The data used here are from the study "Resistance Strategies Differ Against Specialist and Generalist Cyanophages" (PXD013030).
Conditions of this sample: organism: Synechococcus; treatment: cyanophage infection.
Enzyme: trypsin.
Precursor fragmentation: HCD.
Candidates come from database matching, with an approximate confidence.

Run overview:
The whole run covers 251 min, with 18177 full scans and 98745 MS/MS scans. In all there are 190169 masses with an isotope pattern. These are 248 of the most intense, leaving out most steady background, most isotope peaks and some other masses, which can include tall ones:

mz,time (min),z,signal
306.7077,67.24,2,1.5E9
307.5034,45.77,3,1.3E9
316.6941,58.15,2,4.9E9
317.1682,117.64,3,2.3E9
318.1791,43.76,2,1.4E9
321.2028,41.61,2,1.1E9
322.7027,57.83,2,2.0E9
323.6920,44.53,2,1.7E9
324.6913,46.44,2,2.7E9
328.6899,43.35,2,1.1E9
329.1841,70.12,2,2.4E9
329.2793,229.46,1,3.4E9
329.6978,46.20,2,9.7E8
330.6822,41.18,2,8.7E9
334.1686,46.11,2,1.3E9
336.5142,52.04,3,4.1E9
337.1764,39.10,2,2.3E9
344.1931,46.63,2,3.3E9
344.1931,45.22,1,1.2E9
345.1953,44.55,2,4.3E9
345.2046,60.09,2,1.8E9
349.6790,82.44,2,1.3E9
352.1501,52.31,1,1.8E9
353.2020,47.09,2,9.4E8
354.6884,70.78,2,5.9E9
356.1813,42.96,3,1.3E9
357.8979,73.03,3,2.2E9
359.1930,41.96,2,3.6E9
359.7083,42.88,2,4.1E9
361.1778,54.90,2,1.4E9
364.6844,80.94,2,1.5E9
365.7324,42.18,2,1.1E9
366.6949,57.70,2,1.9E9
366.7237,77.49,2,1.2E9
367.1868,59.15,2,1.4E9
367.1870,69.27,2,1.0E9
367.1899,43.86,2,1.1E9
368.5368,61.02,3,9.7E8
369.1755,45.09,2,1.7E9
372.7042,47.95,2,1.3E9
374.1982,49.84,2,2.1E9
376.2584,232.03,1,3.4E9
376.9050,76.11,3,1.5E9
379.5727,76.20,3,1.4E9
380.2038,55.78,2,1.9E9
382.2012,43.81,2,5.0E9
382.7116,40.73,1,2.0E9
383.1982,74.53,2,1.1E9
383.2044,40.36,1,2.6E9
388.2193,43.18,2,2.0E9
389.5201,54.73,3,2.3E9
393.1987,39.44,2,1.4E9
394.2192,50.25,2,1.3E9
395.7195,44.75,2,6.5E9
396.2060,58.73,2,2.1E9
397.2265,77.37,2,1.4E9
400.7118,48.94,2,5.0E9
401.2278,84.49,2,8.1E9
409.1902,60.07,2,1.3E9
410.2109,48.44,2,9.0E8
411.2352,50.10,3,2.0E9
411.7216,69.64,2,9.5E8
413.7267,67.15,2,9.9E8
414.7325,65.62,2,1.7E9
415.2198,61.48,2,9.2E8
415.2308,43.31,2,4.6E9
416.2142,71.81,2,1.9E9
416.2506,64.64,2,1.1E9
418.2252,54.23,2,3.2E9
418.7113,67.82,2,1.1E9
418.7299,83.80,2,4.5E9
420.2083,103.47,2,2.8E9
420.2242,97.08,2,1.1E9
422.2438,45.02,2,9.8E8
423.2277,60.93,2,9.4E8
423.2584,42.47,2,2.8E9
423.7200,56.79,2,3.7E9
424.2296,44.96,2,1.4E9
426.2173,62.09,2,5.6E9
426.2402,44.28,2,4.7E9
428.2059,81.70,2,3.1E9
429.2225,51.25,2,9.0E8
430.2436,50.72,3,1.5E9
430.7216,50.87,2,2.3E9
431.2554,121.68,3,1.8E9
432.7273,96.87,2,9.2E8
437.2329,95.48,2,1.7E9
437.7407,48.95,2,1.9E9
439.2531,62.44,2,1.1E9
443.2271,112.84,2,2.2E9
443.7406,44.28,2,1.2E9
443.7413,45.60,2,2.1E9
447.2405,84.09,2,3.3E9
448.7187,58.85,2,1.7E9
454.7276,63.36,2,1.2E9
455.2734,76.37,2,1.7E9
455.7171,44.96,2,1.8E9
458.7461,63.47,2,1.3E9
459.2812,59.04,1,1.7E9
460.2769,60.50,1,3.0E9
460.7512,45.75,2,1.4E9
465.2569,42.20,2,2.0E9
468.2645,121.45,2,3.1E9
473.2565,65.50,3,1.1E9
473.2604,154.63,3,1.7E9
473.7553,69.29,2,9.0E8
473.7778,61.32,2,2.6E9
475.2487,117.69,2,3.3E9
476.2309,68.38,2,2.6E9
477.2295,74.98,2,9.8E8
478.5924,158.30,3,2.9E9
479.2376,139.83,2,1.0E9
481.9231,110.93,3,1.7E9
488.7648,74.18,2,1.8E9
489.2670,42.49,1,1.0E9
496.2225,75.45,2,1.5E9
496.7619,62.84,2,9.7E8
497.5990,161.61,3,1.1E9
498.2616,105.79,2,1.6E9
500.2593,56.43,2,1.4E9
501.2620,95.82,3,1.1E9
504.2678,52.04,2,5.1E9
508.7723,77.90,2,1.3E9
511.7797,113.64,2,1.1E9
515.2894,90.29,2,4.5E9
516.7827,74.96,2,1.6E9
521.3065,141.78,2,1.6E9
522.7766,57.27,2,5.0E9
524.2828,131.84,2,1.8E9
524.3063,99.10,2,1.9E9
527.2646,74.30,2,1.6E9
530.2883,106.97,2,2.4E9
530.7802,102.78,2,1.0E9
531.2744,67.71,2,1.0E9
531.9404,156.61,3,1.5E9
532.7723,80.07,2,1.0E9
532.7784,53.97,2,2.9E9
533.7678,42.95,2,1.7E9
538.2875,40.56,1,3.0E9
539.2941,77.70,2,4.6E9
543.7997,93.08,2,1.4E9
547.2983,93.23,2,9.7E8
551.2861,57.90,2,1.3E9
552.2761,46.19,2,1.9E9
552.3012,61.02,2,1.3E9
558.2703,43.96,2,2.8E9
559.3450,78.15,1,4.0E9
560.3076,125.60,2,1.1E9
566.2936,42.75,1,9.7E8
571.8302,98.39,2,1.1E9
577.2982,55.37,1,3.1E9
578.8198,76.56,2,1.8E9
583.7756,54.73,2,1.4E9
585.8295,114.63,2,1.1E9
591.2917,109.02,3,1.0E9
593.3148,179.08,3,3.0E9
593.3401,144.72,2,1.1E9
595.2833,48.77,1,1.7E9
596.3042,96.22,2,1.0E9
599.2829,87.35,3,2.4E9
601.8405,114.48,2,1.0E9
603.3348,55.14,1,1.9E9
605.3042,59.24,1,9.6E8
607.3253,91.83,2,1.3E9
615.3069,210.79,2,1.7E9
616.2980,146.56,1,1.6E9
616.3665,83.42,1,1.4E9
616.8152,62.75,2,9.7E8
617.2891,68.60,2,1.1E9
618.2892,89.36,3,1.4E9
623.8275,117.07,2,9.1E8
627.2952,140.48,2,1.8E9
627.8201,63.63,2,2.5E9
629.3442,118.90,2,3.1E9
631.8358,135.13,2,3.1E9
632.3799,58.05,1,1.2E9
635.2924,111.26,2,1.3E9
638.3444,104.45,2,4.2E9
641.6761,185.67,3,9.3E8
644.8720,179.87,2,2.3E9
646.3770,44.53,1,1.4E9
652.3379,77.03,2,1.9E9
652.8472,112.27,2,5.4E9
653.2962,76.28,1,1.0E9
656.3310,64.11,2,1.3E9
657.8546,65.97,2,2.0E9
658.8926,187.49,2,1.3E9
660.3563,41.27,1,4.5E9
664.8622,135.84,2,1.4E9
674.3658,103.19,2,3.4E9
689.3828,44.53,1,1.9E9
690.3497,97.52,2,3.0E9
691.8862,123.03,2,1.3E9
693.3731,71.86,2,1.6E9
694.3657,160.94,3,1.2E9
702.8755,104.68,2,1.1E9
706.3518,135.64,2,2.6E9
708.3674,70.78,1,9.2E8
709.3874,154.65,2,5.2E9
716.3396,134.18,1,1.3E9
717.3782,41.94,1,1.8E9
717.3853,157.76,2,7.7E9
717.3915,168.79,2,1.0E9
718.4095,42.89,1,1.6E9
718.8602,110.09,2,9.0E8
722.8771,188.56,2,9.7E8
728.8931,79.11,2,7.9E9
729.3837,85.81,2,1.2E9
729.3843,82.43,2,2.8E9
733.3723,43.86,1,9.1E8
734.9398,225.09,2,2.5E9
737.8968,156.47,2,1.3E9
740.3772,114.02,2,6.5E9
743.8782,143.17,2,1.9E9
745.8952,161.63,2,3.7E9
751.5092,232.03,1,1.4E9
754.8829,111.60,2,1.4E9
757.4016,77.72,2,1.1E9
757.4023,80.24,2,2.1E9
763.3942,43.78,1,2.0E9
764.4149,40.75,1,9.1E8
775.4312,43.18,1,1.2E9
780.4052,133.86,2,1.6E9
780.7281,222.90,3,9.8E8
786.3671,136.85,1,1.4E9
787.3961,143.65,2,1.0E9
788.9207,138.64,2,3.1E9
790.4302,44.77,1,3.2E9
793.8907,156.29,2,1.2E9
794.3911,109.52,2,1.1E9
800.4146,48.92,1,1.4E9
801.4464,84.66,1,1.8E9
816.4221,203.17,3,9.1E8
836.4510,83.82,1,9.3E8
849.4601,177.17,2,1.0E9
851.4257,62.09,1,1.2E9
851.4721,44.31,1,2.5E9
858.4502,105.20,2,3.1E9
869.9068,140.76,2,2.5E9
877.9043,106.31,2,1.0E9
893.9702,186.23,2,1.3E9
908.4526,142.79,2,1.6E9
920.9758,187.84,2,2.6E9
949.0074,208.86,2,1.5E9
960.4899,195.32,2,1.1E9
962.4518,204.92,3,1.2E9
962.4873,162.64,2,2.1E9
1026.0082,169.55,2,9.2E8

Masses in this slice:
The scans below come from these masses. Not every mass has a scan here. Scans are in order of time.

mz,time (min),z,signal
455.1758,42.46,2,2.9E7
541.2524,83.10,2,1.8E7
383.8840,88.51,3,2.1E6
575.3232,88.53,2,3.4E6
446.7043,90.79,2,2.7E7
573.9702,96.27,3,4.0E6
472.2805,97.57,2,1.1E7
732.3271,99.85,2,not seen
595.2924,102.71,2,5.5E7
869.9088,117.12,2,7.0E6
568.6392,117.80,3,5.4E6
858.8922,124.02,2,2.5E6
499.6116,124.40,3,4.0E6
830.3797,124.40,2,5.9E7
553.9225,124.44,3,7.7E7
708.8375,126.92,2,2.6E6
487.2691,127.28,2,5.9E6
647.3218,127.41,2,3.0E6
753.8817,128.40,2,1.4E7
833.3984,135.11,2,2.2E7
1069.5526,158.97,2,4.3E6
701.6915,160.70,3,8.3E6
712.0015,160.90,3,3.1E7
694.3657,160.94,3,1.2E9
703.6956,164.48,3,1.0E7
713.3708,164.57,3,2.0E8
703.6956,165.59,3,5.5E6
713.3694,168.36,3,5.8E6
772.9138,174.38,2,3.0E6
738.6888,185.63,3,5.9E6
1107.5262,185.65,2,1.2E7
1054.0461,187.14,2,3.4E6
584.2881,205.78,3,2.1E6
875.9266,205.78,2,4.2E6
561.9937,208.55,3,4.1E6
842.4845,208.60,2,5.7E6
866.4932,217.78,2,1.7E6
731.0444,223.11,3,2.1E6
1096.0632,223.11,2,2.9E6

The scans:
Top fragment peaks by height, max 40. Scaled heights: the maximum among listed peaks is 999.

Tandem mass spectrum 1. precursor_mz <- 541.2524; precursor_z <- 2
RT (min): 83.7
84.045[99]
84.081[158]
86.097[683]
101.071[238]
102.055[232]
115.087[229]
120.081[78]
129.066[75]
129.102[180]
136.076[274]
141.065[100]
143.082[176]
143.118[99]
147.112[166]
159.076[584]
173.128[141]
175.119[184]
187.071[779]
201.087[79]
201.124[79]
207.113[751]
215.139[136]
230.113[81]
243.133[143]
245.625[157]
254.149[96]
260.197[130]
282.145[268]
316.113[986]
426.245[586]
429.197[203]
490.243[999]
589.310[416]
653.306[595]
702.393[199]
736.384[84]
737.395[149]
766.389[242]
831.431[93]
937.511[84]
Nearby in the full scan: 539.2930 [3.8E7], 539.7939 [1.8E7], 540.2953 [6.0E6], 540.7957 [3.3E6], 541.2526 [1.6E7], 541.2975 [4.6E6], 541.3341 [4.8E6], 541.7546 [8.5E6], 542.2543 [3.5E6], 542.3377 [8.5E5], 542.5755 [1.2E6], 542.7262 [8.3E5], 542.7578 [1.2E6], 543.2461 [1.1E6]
Explained peaks:
y1 +R: 175.119
y4 +PAM[Oxidation]: 490.243
y4^2: 245.625
y5 +Y: 653.306
y6 +L: 766.389
b2 +DA: 187.071
b3 +E: 316.113
b4 +L: 429.197
y4-64: 426.245
y5-64: 589.310
y6-64: 702.393
y7-64: 831.431
a2: 159.076
int(AE): 201.087
int(EL-28): 215.139
int(EL): 243.133
imm. E-18: 84.045
imm. L/I: 86.097
imm. E: 102.055
imm. Y: 136.076
Proposed peptides:
1. DAELYPAM[Oxidation]R [confident]

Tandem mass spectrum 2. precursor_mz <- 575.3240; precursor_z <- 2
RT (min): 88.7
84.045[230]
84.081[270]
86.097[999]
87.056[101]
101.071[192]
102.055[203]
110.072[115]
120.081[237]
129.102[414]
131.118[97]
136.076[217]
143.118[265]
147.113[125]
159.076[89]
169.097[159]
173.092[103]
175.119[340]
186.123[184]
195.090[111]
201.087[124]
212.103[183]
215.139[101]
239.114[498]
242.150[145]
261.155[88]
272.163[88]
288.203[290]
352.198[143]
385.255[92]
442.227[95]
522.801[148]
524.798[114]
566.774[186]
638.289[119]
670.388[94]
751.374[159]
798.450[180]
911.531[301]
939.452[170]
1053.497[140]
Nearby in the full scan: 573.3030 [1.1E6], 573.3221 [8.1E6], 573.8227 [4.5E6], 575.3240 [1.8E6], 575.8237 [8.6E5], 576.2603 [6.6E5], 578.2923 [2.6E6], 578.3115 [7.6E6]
Explained peaks:
y1 +R: 175.119
y2 +L: 288.203
y3 +P: 385.255
y6 +DAV: 670.388
y7 +Q: 798.450
y8 +L: 911.531
y9^2 +H: 524.798
b2 +TH: 239.114
b3 +L: 352.198
int(LQ): 242.150
imm. Q-17: 84.045
imm. L/I: 86.097
imm. Q: 101.071
imm. H: 110.072
Proposed peptides:
1. THLQDAVPLR [confident]

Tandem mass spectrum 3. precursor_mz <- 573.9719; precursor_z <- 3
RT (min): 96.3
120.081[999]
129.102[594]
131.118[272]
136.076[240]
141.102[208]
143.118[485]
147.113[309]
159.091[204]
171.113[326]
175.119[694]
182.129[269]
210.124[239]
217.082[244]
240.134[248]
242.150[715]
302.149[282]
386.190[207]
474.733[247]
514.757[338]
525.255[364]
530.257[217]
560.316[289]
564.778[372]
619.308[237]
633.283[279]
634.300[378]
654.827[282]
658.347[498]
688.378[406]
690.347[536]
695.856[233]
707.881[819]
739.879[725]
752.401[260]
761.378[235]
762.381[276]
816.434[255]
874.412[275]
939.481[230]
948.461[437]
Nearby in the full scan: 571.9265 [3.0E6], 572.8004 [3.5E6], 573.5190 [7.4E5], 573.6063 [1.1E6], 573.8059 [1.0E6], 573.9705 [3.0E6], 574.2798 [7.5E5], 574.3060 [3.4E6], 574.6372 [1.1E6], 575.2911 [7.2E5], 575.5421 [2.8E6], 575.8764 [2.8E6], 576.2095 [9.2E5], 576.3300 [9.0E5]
Explained peaks:
y1 +R: 175.119
y11^2: 619.308
y12^2 +A: 654.827
y13^2 +A: 690.347
y14^2 +V: 739.879
b2 +LQ: 242.150
y3-17: 302.149
y13-64^2: 658.347
y14-64^2: 707.881
imm. Y: 136.076
Proposed peptides:
1. LQVAAYGAM[Oxidation]QVRPGSR [probable]

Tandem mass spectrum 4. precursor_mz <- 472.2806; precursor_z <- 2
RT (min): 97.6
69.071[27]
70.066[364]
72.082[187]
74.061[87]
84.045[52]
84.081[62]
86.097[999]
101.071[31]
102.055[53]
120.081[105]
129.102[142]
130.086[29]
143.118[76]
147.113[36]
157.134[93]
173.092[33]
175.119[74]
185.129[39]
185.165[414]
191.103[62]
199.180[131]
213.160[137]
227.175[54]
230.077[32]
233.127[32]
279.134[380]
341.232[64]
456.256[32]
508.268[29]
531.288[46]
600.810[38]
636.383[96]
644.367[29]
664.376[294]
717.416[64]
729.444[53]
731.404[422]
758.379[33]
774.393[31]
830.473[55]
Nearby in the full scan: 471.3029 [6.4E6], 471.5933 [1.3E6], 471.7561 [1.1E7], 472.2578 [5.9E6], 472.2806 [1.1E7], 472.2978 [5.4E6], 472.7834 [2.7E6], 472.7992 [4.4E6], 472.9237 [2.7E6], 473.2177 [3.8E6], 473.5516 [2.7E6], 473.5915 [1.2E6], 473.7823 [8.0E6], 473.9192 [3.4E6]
Explained peaks:
y1 +R: 175.119
y4 +QVE: 531.288
y5 +L: 644.367
y6 +S: 731.404
y7 +V: 830.473
b2 +IV: 213.160
a2: 185.165
imm. V: 72.082
imm. E-18: 84.045
imm. L/I: 86.097
imm. Q: 101.071
imm. E: 102.055
Proposed peptides:
1. IVSLQVER [confident]

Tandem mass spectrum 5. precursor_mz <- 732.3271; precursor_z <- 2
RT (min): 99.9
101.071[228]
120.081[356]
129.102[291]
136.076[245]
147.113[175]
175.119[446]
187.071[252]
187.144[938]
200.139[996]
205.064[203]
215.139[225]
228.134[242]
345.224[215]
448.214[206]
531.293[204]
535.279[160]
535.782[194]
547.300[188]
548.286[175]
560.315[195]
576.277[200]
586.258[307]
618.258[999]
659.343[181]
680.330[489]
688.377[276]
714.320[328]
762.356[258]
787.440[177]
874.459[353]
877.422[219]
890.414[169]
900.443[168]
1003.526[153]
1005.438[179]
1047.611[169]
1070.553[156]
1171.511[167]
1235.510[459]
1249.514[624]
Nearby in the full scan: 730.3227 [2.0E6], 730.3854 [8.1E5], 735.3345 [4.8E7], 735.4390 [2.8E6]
Explained peaks:
y1 +R: 175.119
y4 +SAD: 448.214
y5 +Q: 576.277
y6 +W: 762.356
y7 +Q: 890.414
y8 +D: 1005.438
y10 +DE: 1249.514
b2 +TI: 215.139
a2: 187.144
imm. Q: 101.071
Proposed peptides:
1. TIDEDQWQSADR [confident]

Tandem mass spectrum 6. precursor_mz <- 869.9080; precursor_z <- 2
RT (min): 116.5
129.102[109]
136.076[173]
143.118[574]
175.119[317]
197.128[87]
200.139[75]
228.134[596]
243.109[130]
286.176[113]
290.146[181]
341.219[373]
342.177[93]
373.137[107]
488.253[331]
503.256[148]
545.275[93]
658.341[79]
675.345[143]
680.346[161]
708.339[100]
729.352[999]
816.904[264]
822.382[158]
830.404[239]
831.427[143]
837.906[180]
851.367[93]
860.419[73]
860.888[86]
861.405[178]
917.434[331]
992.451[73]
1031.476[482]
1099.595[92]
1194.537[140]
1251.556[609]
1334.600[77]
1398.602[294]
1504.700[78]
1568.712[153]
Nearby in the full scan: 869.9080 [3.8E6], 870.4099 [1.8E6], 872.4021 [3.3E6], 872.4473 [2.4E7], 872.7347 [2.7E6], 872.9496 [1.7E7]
Explained peaks:
y1 +R: 175.119
y2 +D: 290.146
y4 +NV: 503.256
y6 +PE: 729.352
y7 +T: 830.404
y8 +S: 917.434
y9 +N: 1031.476
y10 +Y: 1194.537
y11 +G: 1251.556
y12 +M[Oxidation]: 1398.602
y14 +GL: 1568.712
b2 +[Carbamidomethyl]-IG: 228.134
b3 +L: 341.219
b4 +M[Oxidation]: 488.253
b5 +G: 545.275
b6 +Y: 708.339
b7 +N: 822.382
y12-64: 1334.600
y14-64: 1504.700
b9-18: 992.451
a1: 143.118
a2: 200.139
a6: 680.346
prec-64^2: 837.906
imm. Y: 136.076
Proposed peptides:
1. [Carbamidomethyl]-IGLM[Oxidation]GYNSTPENVDR [probable]

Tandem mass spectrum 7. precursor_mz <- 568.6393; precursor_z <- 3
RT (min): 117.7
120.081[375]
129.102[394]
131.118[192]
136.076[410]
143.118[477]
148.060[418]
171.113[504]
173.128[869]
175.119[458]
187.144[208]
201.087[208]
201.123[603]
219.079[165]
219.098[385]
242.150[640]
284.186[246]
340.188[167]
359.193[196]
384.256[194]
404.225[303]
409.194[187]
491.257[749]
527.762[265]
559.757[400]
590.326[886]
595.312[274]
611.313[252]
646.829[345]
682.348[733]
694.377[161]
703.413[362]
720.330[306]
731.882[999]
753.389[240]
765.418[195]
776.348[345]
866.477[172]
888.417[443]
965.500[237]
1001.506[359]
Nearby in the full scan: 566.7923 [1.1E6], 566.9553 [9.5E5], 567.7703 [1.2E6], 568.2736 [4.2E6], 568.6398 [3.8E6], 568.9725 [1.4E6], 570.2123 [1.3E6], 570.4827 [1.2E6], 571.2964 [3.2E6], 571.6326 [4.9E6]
Compared with scan 3, the neutral mass is about 16.00 Da lighter. The peaks in common include scan 3's b2 and y1. Shifted by that mass, divided by the ion's charge: that scan's y11^2 to 611.313, y12^2 to 646.829, y13^2 to 682.348, y14^2 to 731.882.
Explained peaks:
y1 +R: 175.119
y11^2: 611.313
y12^2 +A: 646.829
y13^2 +A: 682.348
y14^2 +V: 731.882
b2 +LQ: 242.150
imm. Y: 136.076
Proposed peptides:
1. LQVAAYGAMQVRPGSR [probable]
Apparently also in the isolation window: PHQEVEPALIVSGATR/3 at m/z 568.64, with y4 404.225, y5 491.257, y6 590.326, y7 703.413, b6 720.330, b8 888.417, b9 1001.506

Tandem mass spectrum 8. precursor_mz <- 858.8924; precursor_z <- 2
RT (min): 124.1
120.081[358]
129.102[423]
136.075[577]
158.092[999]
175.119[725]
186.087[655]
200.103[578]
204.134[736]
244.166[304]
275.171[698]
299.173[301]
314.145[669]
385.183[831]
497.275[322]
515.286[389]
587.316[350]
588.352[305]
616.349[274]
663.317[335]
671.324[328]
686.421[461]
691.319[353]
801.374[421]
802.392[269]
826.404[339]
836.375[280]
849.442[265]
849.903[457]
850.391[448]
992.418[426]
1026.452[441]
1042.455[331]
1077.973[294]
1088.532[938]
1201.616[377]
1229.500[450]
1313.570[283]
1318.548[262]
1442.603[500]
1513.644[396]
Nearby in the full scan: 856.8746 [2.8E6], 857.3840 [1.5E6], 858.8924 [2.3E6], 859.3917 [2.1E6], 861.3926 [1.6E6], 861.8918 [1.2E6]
Explained peaks: none
Proposed peptides: no peptide assigned

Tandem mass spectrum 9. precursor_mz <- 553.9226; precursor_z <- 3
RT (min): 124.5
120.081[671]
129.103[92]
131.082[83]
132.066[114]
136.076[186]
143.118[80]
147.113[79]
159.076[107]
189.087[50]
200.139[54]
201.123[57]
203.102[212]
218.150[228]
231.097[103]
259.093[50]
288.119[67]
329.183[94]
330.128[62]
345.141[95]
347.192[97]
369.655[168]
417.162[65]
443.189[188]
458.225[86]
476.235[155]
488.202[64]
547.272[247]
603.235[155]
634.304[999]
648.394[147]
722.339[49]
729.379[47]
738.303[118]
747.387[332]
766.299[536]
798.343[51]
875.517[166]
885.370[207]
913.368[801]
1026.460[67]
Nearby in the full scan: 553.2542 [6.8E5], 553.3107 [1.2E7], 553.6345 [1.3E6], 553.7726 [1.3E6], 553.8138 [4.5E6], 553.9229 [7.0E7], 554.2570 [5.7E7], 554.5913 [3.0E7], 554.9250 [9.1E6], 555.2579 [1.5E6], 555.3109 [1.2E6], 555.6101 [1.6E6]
Explained peaks:
y1 +K: 147.113
y2 +A: 218.150
y3 +E: 347.192
y4 +E: 476.235
y5 +A: 547.272
y6 +S: 634.304
y7 +L: 747.387
y12^2: 722.339
b5: 603.235
b6 +Y: 766.299
b7 +F: 913.368
b8 +L: 1026.460
y1-18: 129.103
y2-18: 200.139
y2-17: 201.123
y3-18: 329.183
y4-18: 458.225
y7-18: 729.379
a2: 189.087
a6: 738.303
a7: 885.370
int(SA-28): 131.082
int(SA): 159.076
int(EE-28): 231.097
int(EE): 259.093
int(SAE): 288.119
int(AEE): 330.128
int(SAEE): 417.162
imm. F: 120.081
imm. Y: 136.076
Proposed peptides:
1. DTDRDYFLSAEEAK [confident]

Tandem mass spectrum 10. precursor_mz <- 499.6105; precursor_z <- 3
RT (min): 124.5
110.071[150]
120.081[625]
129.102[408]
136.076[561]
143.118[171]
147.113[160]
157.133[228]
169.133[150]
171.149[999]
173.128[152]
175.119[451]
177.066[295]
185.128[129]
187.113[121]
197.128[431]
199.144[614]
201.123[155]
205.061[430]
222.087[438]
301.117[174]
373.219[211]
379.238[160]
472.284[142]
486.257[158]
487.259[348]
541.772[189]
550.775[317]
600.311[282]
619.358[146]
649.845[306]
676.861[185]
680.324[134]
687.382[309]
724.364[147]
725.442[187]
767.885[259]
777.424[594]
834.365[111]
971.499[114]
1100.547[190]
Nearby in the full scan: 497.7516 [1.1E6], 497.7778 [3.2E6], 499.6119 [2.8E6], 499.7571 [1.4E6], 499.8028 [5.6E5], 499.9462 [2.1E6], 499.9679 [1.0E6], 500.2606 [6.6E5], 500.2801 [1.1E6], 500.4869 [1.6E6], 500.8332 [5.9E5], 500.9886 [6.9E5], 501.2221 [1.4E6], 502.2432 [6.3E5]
Explained peaks:
y1 +R: 175.119
y4 +SPI: 472.284
y5 +F: 619.358
y9: 971.499
y9^2: 486.257
y10 +E: 1100.547
y10^2: 550.775
y11^2 +V: 600.311
y12^2 +V: 649.845
b2 +VV: 199.144
y10-18^2: 541.772
a2: 171.149
imm. H: 110.071
imm. F: 120.081
Proposed peptides:
1. VVVVEGASHFSPIR [confident]

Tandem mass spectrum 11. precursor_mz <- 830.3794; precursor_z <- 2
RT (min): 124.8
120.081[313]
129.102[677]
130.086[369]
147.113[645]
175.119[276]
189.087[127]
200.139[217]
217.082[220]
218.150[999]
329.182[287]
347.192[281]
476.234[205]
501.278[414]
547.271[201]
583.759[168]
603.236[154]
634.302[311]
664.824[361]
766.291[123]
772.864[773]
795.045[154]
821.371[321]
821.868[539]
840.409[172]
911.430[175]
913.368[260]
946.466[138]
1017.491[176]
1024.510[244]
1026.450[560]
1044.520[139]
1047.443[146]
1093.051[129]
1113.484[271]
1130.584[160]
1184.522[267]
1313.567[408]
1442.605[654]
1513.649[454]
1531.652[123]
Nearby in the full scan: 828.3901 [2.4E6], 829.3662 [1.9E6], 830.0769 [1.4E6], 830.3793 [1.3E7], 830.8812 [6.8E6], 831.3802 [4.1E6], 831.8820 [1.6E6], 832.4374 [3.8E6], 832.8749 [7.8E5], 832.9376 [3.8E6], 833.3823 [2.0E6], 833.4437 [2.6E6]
The same neutral mass as scan 9, at another charge and at about the same time. Recurring here: that scan's b7, b8, y1, y2, y3, y4, y5 and y6.
Explained peaks:
y1 +K: 147.113
y2 +A: 218.150
y3 +E: 347.192
y4 +E: 476.234
y5 +A: 547.271
y6 +S: 634.302
y11^2: 664.824
y13^2 +TD: 772.864
b2 +DT: 217.082
b5 +DRD: 603.236
b7 +YF: 913.368
b8 +L: 1026.450
b9 +S: 1113.484
b10 +A: 1184.522
b11 +E: 1313.567
b12 +E: 1442.605
b13 +A: 1513.649
y1-18: 129.102
y1-17: 130.086
y2-18: 200.139
y3-18: 329.182
b10-18^2: 583.759
a2: 189.087
prec-18^2: 821.371
prec-17^2: 821.868
imm. F: 120.081
Proposed peptides:
1. DTDRDYFLSAEEAK [confident]

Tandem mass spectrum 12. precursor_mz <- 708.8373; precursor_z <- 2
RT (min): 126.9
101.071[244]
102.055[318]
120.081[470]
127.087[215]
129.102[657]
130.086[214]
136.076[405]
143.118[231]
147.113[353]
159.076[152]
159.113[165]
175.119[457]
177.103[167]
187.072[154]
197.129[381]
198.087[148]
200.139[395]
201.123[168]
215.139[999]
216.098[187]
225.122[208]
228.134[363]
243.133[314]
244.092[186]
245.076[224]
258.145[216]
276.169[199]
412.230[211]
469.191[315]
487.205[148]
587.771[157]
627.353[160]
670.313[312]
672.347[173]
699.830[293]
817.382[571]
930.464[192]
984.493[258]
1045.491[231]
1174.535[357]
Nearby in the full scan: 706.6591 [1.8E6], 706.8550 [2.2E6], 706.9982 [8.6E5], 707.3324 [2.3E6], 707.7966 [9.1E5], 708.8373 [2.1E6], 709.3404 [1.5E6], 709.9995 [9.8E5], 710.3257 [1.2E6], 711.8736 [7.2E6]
Explained peaks:
y1 +K: 147.113
y3 +HQ: 412.230
y5 +EE: 670.313
y6 +F: 817.382
y7 +L: 930.464
y8 +D: 1045.491
y9 +E: 1174.535
y9^2: 587.771
b2 +EI: 243.133
b4 +ED: 487.205
y1-18: 129.102
y1-17: 130.086
y2-17: 258.145
b2-18: 225.122
b4-18: 469.191
a1: 102.055
a2: 215.139
prec-18^2: 699.830
int(ED): 245.076
imm. Q: 101.071
imm. F: 120.081
Proposed peptides:
1. EIEDLFEEHQK [confident]

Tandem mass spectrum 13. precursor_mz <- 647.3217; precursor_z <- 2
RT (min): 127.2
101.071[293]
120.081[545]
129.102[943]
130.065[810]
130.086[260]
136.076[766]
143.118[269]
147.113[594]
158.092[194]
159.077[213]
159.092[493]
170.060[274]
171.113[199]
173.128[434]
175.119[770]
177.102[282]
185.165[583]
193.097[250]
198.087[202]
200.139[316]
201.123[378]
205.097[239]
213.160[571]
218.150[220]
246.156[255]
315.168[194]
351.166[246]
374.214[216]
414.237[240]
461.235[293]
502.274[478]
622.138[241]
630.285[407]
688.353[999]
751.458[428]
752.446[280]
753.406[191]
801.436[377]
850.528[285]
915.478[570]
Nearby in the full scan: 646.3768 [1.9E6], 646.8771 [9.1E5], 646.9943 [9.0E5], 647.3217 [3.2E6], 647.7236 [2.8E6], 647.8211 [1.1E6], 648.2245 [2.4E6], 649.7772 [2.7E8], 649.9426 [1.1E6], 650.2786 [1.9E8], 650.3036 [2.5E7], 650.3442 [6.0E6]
Explained peaks:
y1 +R: 175.119
y2 +A: 246.156
y3 +Q: 374.214
y4 +Q: 502.274
y5 +W: 688.353
y6 +L: 801.436
y7 +N: 915.478
b2 +AS: 159.077
y1-17: 158.092
b3-18: 198.087
imm. Q: 101.071
imm. Y: 136.076
imm. W: 159.092
Proposed peptides:
1. ASGYNLWQQAR [confident]

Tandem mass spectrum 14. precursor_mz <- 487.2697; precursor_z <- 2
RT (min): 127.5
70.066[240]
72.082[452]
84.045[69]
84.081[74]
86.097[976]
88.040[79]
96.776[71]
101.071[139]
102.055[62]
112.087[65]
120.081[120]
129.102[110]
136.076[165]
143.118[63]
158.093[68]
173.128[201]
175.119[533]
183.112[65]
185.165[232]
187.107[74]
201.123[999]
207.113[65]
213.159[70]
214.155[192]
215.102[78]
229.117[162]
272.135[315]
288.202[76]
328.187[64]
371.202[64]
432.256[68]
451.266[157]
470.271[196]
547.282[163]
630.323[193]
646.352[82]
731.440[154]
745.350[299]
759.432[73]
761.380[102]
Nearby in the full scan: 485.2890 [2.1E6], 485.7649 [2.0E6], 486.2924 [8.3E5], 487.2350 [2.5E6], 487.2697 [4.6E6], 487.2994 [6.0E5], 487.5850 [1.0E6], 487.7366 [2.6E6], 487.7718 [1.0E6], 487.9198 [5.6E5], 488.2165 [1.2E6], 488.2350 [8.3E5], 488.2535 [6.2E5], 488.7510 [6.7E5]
Explained peaks:
y1 +R: 175.119
y4 +LGS: 432.256
y5 +D: 547.282
y6 +V: 646.352
y7 +L: 759.432
b2 +VD: 215.102
b3 +L: 328.187
y1-17: 158.093
a2: 187.107
imm. V: 72.082
imm. L/I: 86.097
imm. D: 88.040
imm. R-17: 112.087
Proposed peptides:
1. VDLVDLGSR [confident]

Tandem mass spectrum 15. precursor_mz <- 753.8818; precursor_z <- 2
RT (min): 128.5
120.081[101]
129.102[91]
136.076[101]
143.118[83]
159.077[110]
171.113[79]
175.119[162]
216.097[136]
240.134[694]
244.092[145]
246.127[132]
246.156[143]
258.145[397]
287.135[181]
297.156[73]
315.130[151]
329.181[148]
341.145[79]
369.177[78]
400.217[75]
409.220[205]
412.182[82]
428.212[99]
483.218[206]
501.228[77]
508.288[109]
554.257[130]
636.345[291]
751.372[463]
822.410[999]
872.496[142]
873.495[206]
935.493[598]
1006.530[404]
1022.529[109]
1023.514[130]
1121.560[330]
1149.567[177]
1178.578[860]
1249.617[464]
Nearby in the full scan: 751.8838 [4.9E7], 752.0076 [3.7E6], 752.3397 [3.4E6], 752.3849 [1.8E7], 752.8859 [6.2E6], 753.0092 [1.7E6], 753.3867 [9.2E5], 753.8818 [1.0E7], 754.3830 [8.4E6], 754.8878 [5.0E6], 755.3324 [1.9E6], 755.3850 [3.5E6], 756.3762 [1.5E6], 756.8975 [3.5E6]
Explained peaks:
y1 +R: 175.119
y2 +A: 246.156
y3 +Y: 409.220
y4 +V: 508.288
y5 +Q: 636.345
y6 +D: 751.372
y7 +A: 822.410
y8 +L: 935.493
y9 +A: 1006.530
y10 +D: 1121.560
y11 +G: 1178.578
y12 +A: 1249.617
b2 +AS: 159.077
b3 +V: 258.145
b4 +A: 329.181
b6 +GD: 501.228
b3-18: 240.134
b6-18: 483.218
b7-18: 554.257
int(VA-28): 143.118
int(VA): 171.113
int(DQ-28): 216.097
int(DQ): 244.092
int(ADQ): 315.130
int(LADQ): 428.212
imm. Y: 136.076
Proposed peptides:
1. ASVAGDALADQVYAR [confident]

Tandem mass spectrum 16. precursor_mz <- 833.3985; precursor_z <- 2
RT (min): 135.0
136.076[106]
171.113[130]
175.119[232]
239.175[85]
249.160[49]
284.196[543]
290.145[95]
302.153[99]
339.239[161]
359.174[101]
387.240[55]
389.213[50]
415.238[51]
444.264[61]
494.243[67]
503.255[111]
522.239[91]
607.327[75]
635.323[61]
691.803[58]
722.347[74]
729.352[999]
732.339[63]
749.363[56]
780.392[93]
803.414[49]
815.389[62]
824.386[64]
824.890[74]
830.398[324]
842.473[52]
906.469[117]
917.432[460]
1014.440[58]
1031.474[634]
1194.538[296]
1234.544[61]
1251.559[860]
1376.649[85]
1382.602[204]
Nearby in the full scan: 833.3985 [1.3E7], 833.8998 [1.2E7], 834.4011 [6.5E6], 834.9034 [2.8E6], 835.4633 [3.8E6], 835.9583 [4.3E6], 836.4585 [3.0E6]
Relative to scan 6, the neutral mass is about 73.02 Da lighter. Recurring here: scan 6's y2, y4, y6, y7, y8, y9, y10 and y11. Moved by the same mass: that scan's b4 to 415.238, b6 to 635.323, b7 to 749.363.
Explained peaks:
y1 +R: 175.119
y2 +D: 290.145
y3 +V: 389.213
y4 +N: 503.255
y6 +PE: 729.352
y7 +T: 830.398
y8 +S: 917.432
y9 +N: 1031.474
y10 +Y: 1194.538
y11 +G: 1251.559
y12 +M: 1382.602
y12^2: 691.803
b2 +IG: 171.113
b3 +L: 284.196
b4 +M: 415.238
b6 +GY: 635.323
b7 +N: 749.363
b13: 1376.649
y9-17: 1014.440
b7-17: 732.339
a4: 387.240
a6: 607.327
prec-18^2: 824.386
prec-17^2: 824.890
int(GLM): 302.153
int(GLMG): 359.174
imm. Y: 136.076
Proposed peptides:
1. IGLMGYNSTPENVDR [confident]

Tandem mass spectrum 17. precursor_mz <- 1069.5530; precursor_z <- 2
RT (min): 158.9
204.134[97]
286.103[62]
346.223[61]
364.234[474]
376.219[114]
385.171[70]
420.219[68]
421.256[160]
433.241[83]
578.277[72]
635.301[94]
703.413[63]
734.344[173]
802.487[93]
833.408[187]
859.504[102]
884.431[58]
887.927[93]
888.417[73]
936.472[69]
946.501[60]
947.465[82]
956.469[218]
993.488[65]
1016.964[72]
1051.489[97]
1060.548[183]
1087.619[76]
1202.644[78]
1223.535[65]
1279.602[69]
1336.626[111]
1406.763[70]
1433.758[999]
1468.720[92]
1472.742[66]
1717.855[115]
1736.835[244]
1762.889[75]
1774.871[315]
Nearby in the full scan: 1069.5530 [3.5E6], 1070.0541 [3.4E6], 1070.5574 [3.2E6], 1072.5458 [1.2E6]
Explained peaks: none
Proposed peptides: unidentified

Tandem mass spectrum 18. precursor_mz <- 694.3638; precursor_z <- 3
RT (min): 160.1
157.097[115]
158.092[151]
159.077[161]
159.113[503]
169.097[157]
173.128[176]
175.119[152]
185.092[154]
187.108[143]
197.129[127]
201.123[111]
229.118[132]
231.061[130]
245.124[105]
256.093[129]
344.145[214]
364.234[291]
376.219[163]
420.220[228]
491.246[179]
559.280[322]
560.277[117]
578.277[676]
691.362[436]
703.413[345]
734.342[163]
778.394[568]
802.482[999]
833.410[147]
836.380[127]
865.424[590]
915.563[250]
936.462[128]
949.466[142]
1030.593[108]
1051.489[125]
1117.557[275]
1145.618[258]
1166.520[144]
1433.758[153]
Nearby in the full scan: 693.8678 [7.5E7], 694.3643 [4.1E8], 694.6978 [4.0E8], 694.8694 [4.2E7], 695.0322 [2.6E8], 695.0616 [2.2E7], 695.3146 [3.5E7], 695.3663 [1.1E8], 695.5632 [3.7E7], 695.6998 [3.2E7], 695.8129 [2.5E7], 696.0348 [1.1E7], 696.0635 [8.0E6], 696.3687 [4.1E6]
Explained peaks:
y3 +TQK: 376.219
y4 +D: 491.246
y5 +S: 578.277
y6 +L: 691.362
y7 +S: 778.394
y8 +S: 865.424
y9 +A: 936.462
y10 +D: 1051.489
y11 +D: 1166.520
b3 +LLH: 364.234
b6 +PEL: 703.413
b7 +V: 802.482
b8 +I: 915.563
b9 +D: 1030.593
b10 +D: 1145.618
int(AS): 159.077
int(SL-28): 173.128
int(SL): 201.123
int(ID): 229.118
int(DD): 231.061
int(IDD): 344.145
Proposed peptides:
1. LLHPELVIDDASSLSDTQK [confident]

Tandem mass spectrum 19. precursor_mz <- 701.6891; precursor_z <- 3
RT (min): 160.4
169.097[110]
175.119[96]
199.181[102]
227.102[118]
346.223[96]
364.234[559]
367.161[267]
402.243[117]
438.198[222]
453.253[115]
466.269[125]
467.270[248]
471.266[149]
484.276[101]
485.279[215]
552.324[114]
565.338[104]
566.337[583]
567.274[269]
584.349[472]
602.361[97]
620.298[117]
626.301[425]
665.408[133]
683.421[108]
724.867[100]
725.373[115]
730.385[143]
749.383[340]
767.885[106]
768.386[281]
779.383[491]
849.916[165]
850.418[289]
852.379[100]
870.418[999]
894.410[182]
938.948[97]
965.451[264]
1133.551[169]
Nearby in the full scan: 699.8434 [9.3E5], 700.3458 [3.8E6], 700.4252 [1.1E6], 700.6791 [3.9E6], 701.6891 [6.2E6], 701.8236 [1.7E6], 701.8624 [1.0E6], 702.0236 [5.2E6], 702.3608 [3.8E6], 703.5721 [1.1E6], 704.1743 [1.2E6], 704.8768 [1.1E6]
Explained peaks: none
Proposed peptides: unassigned

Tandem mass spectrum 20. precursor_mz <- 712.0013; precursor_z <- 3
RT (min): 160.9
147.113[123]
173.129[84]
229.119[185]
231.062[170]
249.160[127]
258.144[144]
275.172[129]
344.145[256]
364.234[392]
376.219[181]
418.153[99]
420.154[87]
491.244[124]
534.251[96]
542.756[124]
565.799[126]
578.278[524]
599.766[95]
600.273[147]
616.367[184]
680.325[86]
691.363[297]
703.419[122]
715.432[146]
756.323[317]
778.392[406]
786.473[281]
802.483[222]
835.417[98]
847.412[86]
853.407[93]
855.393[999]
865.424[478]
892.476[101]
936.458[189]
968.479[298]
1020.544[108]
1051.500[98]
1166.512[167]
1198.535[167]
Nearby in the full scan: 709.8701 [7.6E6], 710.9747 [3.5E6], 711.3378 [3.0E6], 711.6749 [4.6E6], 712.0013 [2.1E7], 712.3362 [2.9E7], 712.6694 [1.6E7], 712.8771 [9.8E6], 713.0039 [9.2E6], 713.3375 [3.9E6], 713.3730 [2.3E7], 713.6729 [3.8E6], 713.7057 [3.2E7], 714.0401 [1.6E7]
Compared with scan 18, the neutral mass is about 52.91 Da heavier. The peaks in common include scan 18's y4, y5, y6, y7, y8, y9, y10 and y11. Moved by the same mass: scan 18's b6 to 756.323, b7 to 855.393, b8 to 968.479, b10 to 1198.535.
Explained peaks:
y1 +K: 147.113
y2 +Q: 275.172
y3 +T: 376.219
y4 +D: 491.244
y5 +S: 578.278
y6 +L: 691.363
y7 +S: 778.392
y8 +S: 865.424
y9 +A: 936.458
y10 +D: 1051.500
y11 +D: 1166.512
b3 +LLH: 364.234
b6 +PE[Cation:Fe]L: 756.323
b7 +V: 855.393
b8 +I: 968.479
b10 +DD: 1198.535
b10^2: 599.766
y2-17: 258.144
y8-18: 847.412
int(ID): 229.119
int(DD): 231.062
int(IDD): 344.145
Proposed peptides:
1. LLHPELVIDDASSLSDTQK with an iron(III) ion in place of three protons (+52.911 Da); the site is not settled [probable]

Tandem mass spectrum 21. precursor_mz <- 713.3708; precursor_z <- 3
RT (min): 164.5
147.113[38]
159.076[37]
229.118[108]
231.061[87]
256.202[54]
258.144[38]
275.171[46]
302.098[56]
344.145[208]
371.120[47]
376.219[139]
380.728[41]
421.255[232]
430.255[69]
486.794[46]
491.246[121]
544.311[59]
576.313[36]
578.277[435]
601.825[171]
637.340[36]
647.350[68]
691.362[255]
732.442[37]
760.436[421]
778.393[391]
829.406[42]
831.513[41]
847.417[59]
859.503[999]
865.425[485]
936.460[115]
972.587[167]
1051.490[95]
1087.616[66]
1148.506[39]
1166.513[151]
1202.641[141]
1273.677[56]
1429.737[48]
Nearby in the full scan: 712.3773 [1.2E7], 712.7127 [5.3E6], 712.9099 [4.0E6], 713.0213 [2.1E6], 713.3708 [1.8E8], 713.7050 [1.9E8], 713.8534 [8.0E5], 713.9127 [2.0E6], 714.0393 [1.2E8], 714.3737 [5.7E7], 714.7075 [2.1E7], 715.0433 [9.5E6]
Relative to scan 18, the neutral mass is about 57.02 Da heavier. Shared peaks include that scan's y4, y5, y6, y7, y8, y9, y10 and y11. Moved by the same mass: scan 18's b3 to 421.255, b6 to 760.436, b7 to 859.503, b8 to 972.587, b9 to 1087.616.
Explained peaks:
y1 +K: 147.113
y2 +Q: 275.171
y3 +T: 376.219
y4 +D: 491.246
y5 +S: 578.277
y6 +L: 691.362
y7 +S: 778.393
y8 +S: 865.425
y9 +A: 936.460
y10 +D: 1051.490
y11 +D: 1166.513
b3 +LLH[Carbamidomethyl]: 421.255
b5 +PE: 647.350
b6 +L: 760.436
b7 +V: 859.503
b7^2: 430.255
b8 +I: 972.587
b8^2: 486.794
b9 +D: 1087.616
b9^2: 544.311
b10 +D: 1202.641
b10^2: 601.825
b11 +A: 1273.677
b11^2: 637.340
y2-17: 258.144
y8-18: 847.417
y11-18: 1148.506
b13-18: 1429.737
a6: 732.442
a7: 831.513
int(AS): 159.076
int(ID): 229.118
int(DD): 231.061
int(DDA): 302.098
int(IDD): 344.145
Proposed peptides:
1. LLH[Carbamidomethyl]PELVIDDASSLSDTQK [possible]
2. [Carbamidomethyl]-LLHPELVIDDASSLSDTQK [unlikely]
The doubt is over which residue is modified.

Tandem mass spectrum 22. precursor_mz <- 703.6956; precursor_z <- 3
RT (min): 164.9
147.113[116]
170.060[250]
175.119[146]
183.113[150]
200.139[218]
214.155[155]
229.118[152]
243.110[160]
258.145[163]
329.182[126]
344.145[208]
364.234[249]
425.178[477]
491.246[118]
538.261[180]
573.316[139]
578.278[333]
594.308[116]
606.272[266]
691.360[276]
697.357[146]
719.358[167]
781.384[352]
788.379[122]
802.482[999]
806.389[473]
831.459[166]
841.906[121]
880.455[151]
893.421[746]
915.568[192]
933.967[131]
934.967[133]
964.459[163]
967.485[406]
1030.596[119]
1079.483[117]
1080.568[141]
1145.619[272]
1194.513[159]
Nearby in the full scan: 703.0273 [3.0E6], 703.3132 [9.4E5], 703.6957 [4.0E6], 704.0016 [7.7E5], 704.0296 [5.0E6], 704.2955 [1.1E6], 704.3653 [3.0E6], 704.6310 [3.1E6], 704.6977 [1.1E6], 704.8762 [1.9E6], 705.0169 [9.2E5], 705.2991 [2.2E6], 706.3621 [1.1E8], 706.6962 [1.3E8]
Explained peaks:
y1 +K: 147.113
y4 +DTQ: 491.246
y5 +S[Formyl]: 606.272
y6 +L: 719.358
y7 +S: 806.389
y8 +S: 893.421
y9 +A: 964.459
y10 +D: 1079.483
y11 +D: 1194.513
b3 +LLH: 364.234
b7: 802.482
b8 +I: 915.568
b9 +D: 1030.596
b10 +D: 1145.619
b10^2: 573.316
y2-17: 258.145
y7-18: 788.379
int(ID): 229.118
int(IDD): 344.145
Proposed peptides:
1. LLHPELVIDDASSLS[Formyl]DTQK [possible]
2. LLHPELVIDDASS[Formyl]LSDTQK [unlikely]
The doubt is over which residue is modified.

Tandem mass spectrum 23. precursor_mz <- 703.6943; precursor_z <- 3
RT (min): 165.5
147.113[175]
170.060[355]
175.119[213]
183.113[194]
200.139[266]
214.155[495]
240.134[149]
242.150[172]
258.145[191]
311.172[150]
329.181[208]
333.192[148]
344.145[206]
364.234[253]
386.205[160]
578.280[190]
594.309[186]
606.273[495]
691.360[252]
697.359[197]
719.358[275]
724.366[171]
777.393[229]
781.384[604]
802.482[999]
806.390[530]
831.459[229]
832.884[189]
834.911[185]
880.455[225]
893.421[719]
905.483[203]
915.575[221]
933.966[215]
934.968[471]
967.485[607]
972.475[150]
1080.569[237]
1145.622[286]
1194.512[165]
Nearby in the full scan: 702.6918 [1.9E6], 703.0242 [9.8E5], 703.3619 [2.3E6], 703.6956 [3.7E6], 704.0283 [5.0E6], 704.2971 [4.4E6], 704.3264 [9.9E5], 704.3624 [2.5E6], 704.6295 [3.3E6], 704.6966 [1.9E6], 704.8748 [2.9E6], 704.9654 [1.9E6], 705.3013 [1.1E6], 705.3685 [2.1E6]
Explained peaks:
y1 +K: 147.113
y5: 606.273
y6 +L: 719.358
y7 +S: 806.390
y8 +S: 893.421
y11 +DDA: 1194.512
b3 +LLH: 364.234
b7: 802.482
b8 +I: 915.575
b10 +DD: 1145.622
y2-17: 258.145
int(IDD): 344.145
Proposed peptides:
1. LLHPELVIDDASSLS[Formyl]DTQK [possible]
2. LLHPELVIDDASSLSDT[Formyl]QK [possible]
3. LLHPELVIDDASS[Formyl]LSDTQK [unlikely]
The doubt is over which residue is modified.

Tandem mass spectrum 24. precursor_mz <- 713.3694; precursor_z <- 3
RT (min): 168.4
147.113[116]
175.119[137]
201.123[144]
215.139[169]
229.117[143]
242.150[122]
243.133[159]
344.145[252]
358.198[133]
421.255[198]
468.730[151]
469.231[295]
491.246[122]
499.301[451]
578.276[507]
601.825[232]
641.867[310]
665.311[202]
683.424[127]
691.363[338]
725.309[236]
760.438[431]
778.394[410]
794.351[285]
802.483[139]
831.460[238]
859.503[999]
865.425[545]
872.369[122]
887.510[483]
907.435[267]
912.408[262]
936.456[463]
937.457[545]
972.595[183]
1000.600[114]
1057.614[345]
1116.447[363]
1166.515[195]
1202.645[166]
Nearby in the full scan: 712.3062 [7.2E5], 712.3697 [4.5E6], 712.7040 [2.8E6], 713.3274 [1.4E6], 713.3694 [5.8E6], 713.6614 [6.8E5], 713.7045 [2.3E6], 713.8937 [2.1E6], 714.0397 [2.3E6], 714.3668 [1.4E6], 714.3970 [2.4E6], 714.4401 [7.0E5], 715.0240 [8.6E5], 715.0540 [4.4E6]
Against scan 18, the neutral mass is about 57.02 Da heavier. Shared peaks include scan 18's y4, y5, y6, y7, y8, y9 and y11. Moved by the same mass: that scan's b3 to 421.255, b6 to 760.438, b7 to 859.503, b8 to 972.595, b10 to 1202.645.
Explained peaks:
y1 +K: 147.113
y4 +DTQ: 491.246
y5 +S: 578.276
y6 +L: 691.363
y7 +S: 778.394
y8 +S: 865.425
y9 +A: 936.456
y9^2: 468.730
y11 +DD: 1166.515
b3 +LLH[Carbamidomethyl]: 421.255
b6 +PEL: 760.438
b7 +V: 859.503
b8 +I: 972.595
b10 +DD: 1202.645
b10^2: 601.825
int(SL): 201.123
int(EL-28): 215.139
int(ID): 229.117
int(EL): 243.133
int(IDD): 344.145
y9+i: 937.457
Proposed peptides:
1. LLH[Carbamidomethyl]PELVIDDASSLSDTQK [possible]
2. [Carbamidomethyl]-LLHPELVIDDASSLSDTQK [unlikely]
The doubt is over which residue is modified.

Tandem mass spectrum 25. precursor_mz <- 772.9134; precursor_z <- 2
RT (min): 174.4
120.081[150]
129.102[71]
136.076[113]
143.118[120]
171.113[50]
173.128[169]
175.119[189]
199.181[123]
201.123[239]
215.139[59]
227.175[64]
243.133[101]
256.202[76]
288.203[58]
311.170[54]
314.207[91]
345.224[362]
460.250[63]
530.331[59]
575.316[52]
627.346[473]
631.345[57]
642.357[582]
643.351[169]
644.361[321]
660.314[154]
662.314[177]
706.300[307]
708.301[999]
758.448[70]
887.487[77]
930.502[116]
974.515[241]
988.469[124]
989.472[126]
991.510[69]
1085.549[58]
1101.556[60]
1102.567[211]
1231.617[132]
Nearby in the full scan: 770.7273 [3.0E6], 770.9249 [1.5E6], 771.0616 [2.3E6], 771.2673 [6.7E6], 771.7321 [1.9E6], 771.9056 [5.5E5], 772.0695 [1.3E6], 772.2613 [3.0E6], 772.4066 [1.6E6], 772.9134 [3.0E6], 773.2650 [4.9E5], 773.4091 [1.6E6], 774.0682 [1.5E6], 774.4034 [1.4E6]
Explained peaks:
y1 +R: 175.119
y2 +L: 288.203
y4 +EI: 530.331
y6 +DI: 758.448
y7 +E: 887.487
y8 +S: 974.515
y9 +Q: 1102.567
y10 +E: 1231.617
b2 +SL: 201.123
b3 +L: 314.207
y9-17: 1085.549
a2: 173.128
Proposed peptides:
1. SLLEQSEDIEILR [confident]

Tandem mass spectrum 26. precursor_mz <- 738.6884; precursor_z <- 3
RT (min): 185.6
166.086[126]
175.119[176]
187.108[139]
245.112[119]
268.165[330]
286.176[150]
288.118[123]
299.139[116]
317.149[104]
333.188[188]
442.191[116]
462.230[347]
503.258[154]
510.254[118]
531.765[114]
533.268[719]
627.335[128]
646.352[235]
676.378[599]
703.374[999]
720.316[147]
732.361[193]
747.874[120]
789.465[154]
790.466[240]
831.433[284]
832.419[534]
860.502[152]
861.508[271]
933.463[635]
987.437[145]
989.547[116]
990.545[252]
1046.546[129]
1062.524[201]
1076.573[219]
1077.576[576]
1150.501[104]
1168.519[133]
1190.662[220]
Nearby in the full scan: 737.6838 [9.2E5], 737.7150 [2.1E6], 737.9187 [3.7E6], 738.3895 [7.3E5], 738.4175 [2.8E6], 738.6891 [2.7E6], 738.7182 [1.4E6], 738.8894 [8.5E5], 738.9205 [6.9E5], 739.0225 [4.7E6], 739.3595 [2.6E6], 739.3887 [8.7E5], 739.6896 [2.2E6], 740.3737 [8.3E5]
Explained peaks:
y1 +R: 175.119
y3 +AS: 333.188
y4 +E: 462.230
y5 +A: 533.268
y6 +L: 646.352
y7 +G: 703.374
y8 +E: 832.419
y9 +T: 933.463
y10 +L: 1046.546
y14^2: 747.874
b7: 720.316
b11: 1168.519
b5-18: 442.191
b10-18: 987.437
b11-18: 1150.501
a2: 187.108
int(TEG): 288.118
Proposed peptides:
1. VDGTSPYPTSYLTEGLAEASR [confident]
Apparently also in the isolation window: VSVLSEALPYIQR/2 at m/z 737.92, with b3 286.176, y5 676.378, y6 789.465, y7 860.502, y8 989.547, y9 1076.573

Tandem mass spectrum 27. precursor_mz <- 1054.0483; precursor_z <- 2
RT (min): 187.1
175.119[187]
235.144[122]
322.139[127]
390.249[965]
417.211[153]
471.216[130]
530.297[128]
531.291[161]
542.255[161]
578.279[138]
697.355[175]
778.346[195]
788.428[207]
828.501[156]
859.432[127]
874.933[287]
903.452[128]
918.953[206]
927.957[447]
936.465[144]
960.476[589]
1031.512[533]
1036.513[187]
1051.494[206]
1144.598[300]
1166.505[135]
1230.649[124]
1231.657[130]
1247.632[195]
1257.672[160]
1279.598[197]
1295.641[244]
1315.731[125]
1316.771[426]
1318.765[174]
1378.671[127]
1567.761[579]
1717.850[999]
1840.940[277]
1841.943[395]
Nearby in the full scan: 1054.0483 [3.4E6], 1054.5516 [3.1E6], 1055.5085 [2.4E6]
Explained peaks:
y5: 578.279
y9: 936.465
y10 +D: 1051.494
y11 +D: 1166.505
y12 +I: 1279.598
y13 +V: 1378.671
y16 +PEL: 1717.850
y16^2: 859.432
y17^2 +H: 927.957
b3 +[Delta:H(2)C(2)]-LLH: 390.249
b7: 828.501
y17-18^2: 918.953
Proposed peptides:
1. [Delta:H(2)C(2)]-LLHPELVIDDASSLSDTQK [unlikely]

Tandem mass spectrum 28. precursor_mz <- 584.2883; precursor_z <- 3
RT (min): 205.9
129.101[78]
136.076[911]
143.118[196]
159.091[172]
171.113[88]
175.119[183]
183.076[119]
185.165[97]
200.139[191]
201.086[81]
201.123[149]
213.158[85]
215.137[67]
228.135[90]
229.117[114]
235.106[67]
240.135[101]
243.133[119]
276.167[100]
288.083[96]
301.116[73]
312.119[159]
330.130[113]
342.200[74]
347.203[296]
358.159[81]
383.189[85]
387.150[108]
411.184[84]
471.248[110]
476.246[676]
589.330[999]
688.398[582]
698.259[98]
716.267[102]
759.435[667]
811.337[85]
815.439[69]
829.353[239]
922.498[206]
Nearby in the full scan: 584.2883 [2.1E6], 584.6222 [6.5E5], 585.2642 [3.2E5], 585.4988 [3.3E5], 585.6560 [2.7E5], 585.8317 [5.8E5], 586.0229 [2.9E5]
Explained peaks:
y1 +R: 175.119
y2 +T: 276.167
y3 +A: 347.203
y4 +E: 476.246
y5 +L: 589.330
y6 +V: 688.398
y7 +A: 759.435
y8 +Y: 922.498
b2 +EA: 201.086
b3 +E: 330.130
b7: 716.267
b8 +L: 829.353
b2-18: 183.076
b3-18: 312.119
b4-18: 411.184
b7-18: 698.259
int(AV-28): 143.118
int(AV): 171.113
int(VL-28): 185.165
int(EV-28): 201.123
int(VL): 213.158
int(LE-28): 215.137
int(EV): 229.117
int(YA): 235.106
int(LE): 243.133
int(GDD): 288.083
int(VLE): 342.200
int(VGDD): 387.150
imm. Y: 136.076
Proposed peptides:
1. EAEVGDDLYAVLEATR [confident]

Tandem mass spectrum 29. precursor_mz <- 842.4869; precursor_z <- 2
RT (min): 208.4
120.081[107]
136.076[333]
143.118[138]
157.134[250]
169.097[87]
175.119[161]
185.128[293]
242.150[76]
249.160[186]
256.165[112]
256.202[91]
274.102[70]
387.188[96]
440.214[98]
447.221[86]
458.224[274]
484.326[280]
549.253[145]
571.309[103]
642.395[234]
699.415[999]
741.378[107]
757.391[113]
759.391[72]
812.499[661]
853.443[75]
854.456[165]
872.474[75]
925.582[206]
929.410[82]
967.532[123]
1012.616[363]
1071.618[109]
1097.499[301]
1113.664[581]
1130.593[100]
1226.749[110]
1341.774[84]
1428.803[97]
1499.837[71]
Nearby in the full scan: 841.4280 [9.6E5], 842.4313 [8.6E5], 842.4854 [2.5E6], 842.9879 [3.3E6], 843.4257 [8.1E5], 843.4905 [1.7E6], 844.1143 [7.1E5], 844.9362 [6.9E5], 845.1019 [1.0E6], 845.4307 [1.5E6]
Explained peaks:
y1 +R: 175.119
y4 +PLV: 484.326
y6 +GT: 642.395
y7 +G: 699.415
y8 +I: 812.499
y9 +L: 925.582
y10 +S: 1012.616
y11 +T: 1113.664
y12 +I: 1226.749
y13 +D: 1341.774
y14 +S: 1428.803
y15 +A: 1499.837
b2 +AI: 185.128
b3 +A: 256.165
b5 +SD: 458.224
b6 +I: 571.309
b8 +TS: 759.391
b9 +L: 872.474
b5-18: 440.214
b8-18: 741.378
b9-18: 854.456
a2: 157.134
int(ASD): 274.102
int(IASD): 387.188
Proposed peptides:
1. AIASDITSLIGGTPLVR [confident]

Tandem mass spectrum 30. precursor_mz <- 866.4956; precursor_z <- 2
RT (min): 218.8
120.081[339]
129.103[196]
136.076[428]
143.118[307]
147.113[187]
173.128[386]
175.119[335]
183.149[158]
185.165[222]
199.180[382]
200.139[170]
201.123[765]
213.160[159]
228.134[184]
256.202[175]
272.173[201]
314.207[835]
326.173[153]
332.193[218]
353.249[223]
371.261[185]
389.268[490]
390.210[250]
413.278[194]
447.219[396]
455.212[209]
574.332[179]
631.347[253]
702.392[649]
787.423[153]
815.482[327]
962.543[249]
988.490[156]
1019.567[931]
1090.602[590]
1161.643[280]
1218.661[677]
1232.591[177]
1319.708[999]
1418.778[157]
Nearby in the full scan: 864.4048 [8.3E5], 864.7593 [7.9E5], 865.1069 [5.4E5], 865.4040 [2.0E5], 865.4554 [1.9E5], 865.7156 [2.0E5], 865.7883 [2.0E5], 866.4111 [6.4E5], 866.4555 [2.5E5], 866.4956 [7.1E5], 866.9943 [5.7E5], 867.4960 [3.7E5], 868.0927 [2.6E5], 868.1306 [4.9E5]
Explained peaks:
y1 +R: 175.119
y3 +SQ: 390.210
y5 +AL: 574.332
y7 +GA: 702.392
y8 +I: 815.482
y9 +F: 962.543
y10 +G: 1019.567
y11 +A: 1090.602
y12 +A: 1161.643
y13 +G: 1218.661
y14 +T: 1319.708
y15 +V: 1418.778
b2 +TV: 201.123
b3 +L: 314.207
b4 +V: 413.278
a2: 173.128
int(VL-28): 185.165
int(VL): 213.160
imm. F: 120.081
Proposed peptides:
1. TVLVTGAAGFIGAALSQR [confident]

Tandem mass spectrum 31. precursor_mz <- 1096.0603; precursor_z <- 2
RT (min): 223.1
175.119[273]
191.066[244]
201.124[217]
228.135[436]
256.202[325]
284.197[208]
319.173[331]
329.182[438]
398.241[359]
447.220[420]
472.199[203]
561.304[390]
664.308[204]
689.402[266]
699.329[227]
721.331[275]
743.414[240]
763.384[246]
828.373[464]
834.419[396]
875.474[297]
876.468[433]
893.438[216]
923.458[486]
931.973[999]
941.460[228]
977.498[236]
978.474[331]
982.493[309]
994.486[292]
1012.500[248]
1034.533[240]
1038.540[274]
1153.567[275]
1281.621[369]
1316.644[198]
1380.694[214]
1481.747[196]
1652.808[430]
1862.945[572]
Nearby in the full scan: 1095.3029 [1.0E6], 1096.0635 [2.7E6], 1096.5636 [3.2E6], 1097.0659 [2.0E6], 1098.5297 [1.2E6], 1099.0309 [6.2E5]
Explained peaks:
y1 +R: 175.119
y3 +SG: 319.173
y7: 689.402
y8 +W: 875.474
y11 +QDY: 1281.621
y12 +V: 1380.694
y13 +T: 1481.747
y15 +GN: 1652.808
y17 +PI: 1862.945
y17^2: 931.973
y18^2 +T: 982.493
b3 +GAV: 228.135
b4 +T: 329.182
b13: 1316.644
y17-17^2: 923.458
int(VT): 201.124
int(GLI): 284.197
Proposed peptides:
1. GAVTPIGNTVQDYWSGLISGR [confident]

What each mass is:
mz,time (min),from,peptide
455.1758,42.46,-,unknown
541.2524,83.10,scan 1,DAELYPAM[Oxidation]R
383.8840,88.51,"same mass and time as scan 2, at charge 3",THLQDAVPLR
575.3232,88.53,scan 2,THLQDAVPLR
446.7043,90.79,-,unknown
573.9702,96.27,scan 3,LQVAAYGAM[Oxidation]QVRPGSR
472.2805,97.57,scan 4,IVSLQVER
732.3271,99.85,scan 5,TIDEDQWQSADR
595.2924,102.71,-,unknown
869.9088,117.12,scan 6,[Carbamidomethyl]-IGLM[Oxidation]GYNSTPENVDR
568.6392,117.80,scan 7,LQVAAYGAMQVRPGSR
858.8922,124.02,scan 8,unknown
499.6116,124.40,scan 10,VVVVEGASHFSPIR
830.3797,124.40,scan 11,DTDRDYFLSAEEAK
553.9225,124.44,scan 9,DTDRDYFLSAEEAK
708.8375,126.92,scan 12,EIEDLFEEHQK
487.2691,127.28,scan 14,VDLVDLGSR
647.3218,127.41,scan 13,ASGYNLWQQAR
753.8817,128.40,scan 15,ASVAGDALADQVYAR
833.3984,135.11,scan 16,IGLMGYNSTPENVDR
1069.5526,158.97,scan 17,unknown
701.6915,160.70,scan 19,unknown
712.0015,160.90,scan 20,LLHPELVIDDASSLSDTQK with an iron(III) ion in place of three protons (+52.911 Da) (unlocalised)
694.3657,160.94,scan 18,LLHPELVIDDASSLSDTQK
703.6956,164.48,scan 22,LLHPELVIDDASSLS[Formyl]DTQK (site uncertain)
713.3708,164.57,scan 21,LLH[Carbamidomethyl]PELVIDDASSLSDTQK (uncertain)
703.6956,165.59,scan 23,LLHPELVIDDASSLS[Formyl]DTQK (site uncertain)
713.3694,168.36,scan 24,LLH[Carbamidomethyl]PELVIDDASSLSDTQK (uncertain)
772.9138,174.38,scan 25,SLLEQSEDIEILR
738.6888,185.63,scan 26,VDGTSPYPTSYLTEGLAEASR
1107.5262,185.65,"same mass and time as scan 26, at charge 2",VDGTSPYPTSYLTEGLAEASR
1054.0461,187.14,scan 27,[Delta:H(2)C(2)]-LLHPELVIDDASSLSDTQK (only a guess)
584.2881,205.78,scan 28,EAEVGDDLYAVLEATR
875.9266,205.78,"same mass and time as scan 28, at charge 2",EAEVGDDLYAVLEATR
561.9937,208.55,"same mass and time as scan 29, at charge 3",AIASDITSLIGGTPLVR
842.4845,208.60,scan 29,AIASDITSLIGGTPLVR
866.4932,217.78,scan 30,TVLVTGAAGFIGAALSQR
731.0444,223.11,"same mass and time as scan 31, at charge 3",GAVTPIGNTVQDYWSGLISGR
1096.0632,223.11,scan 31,GAVTPIGNTVQDYWSGLISGR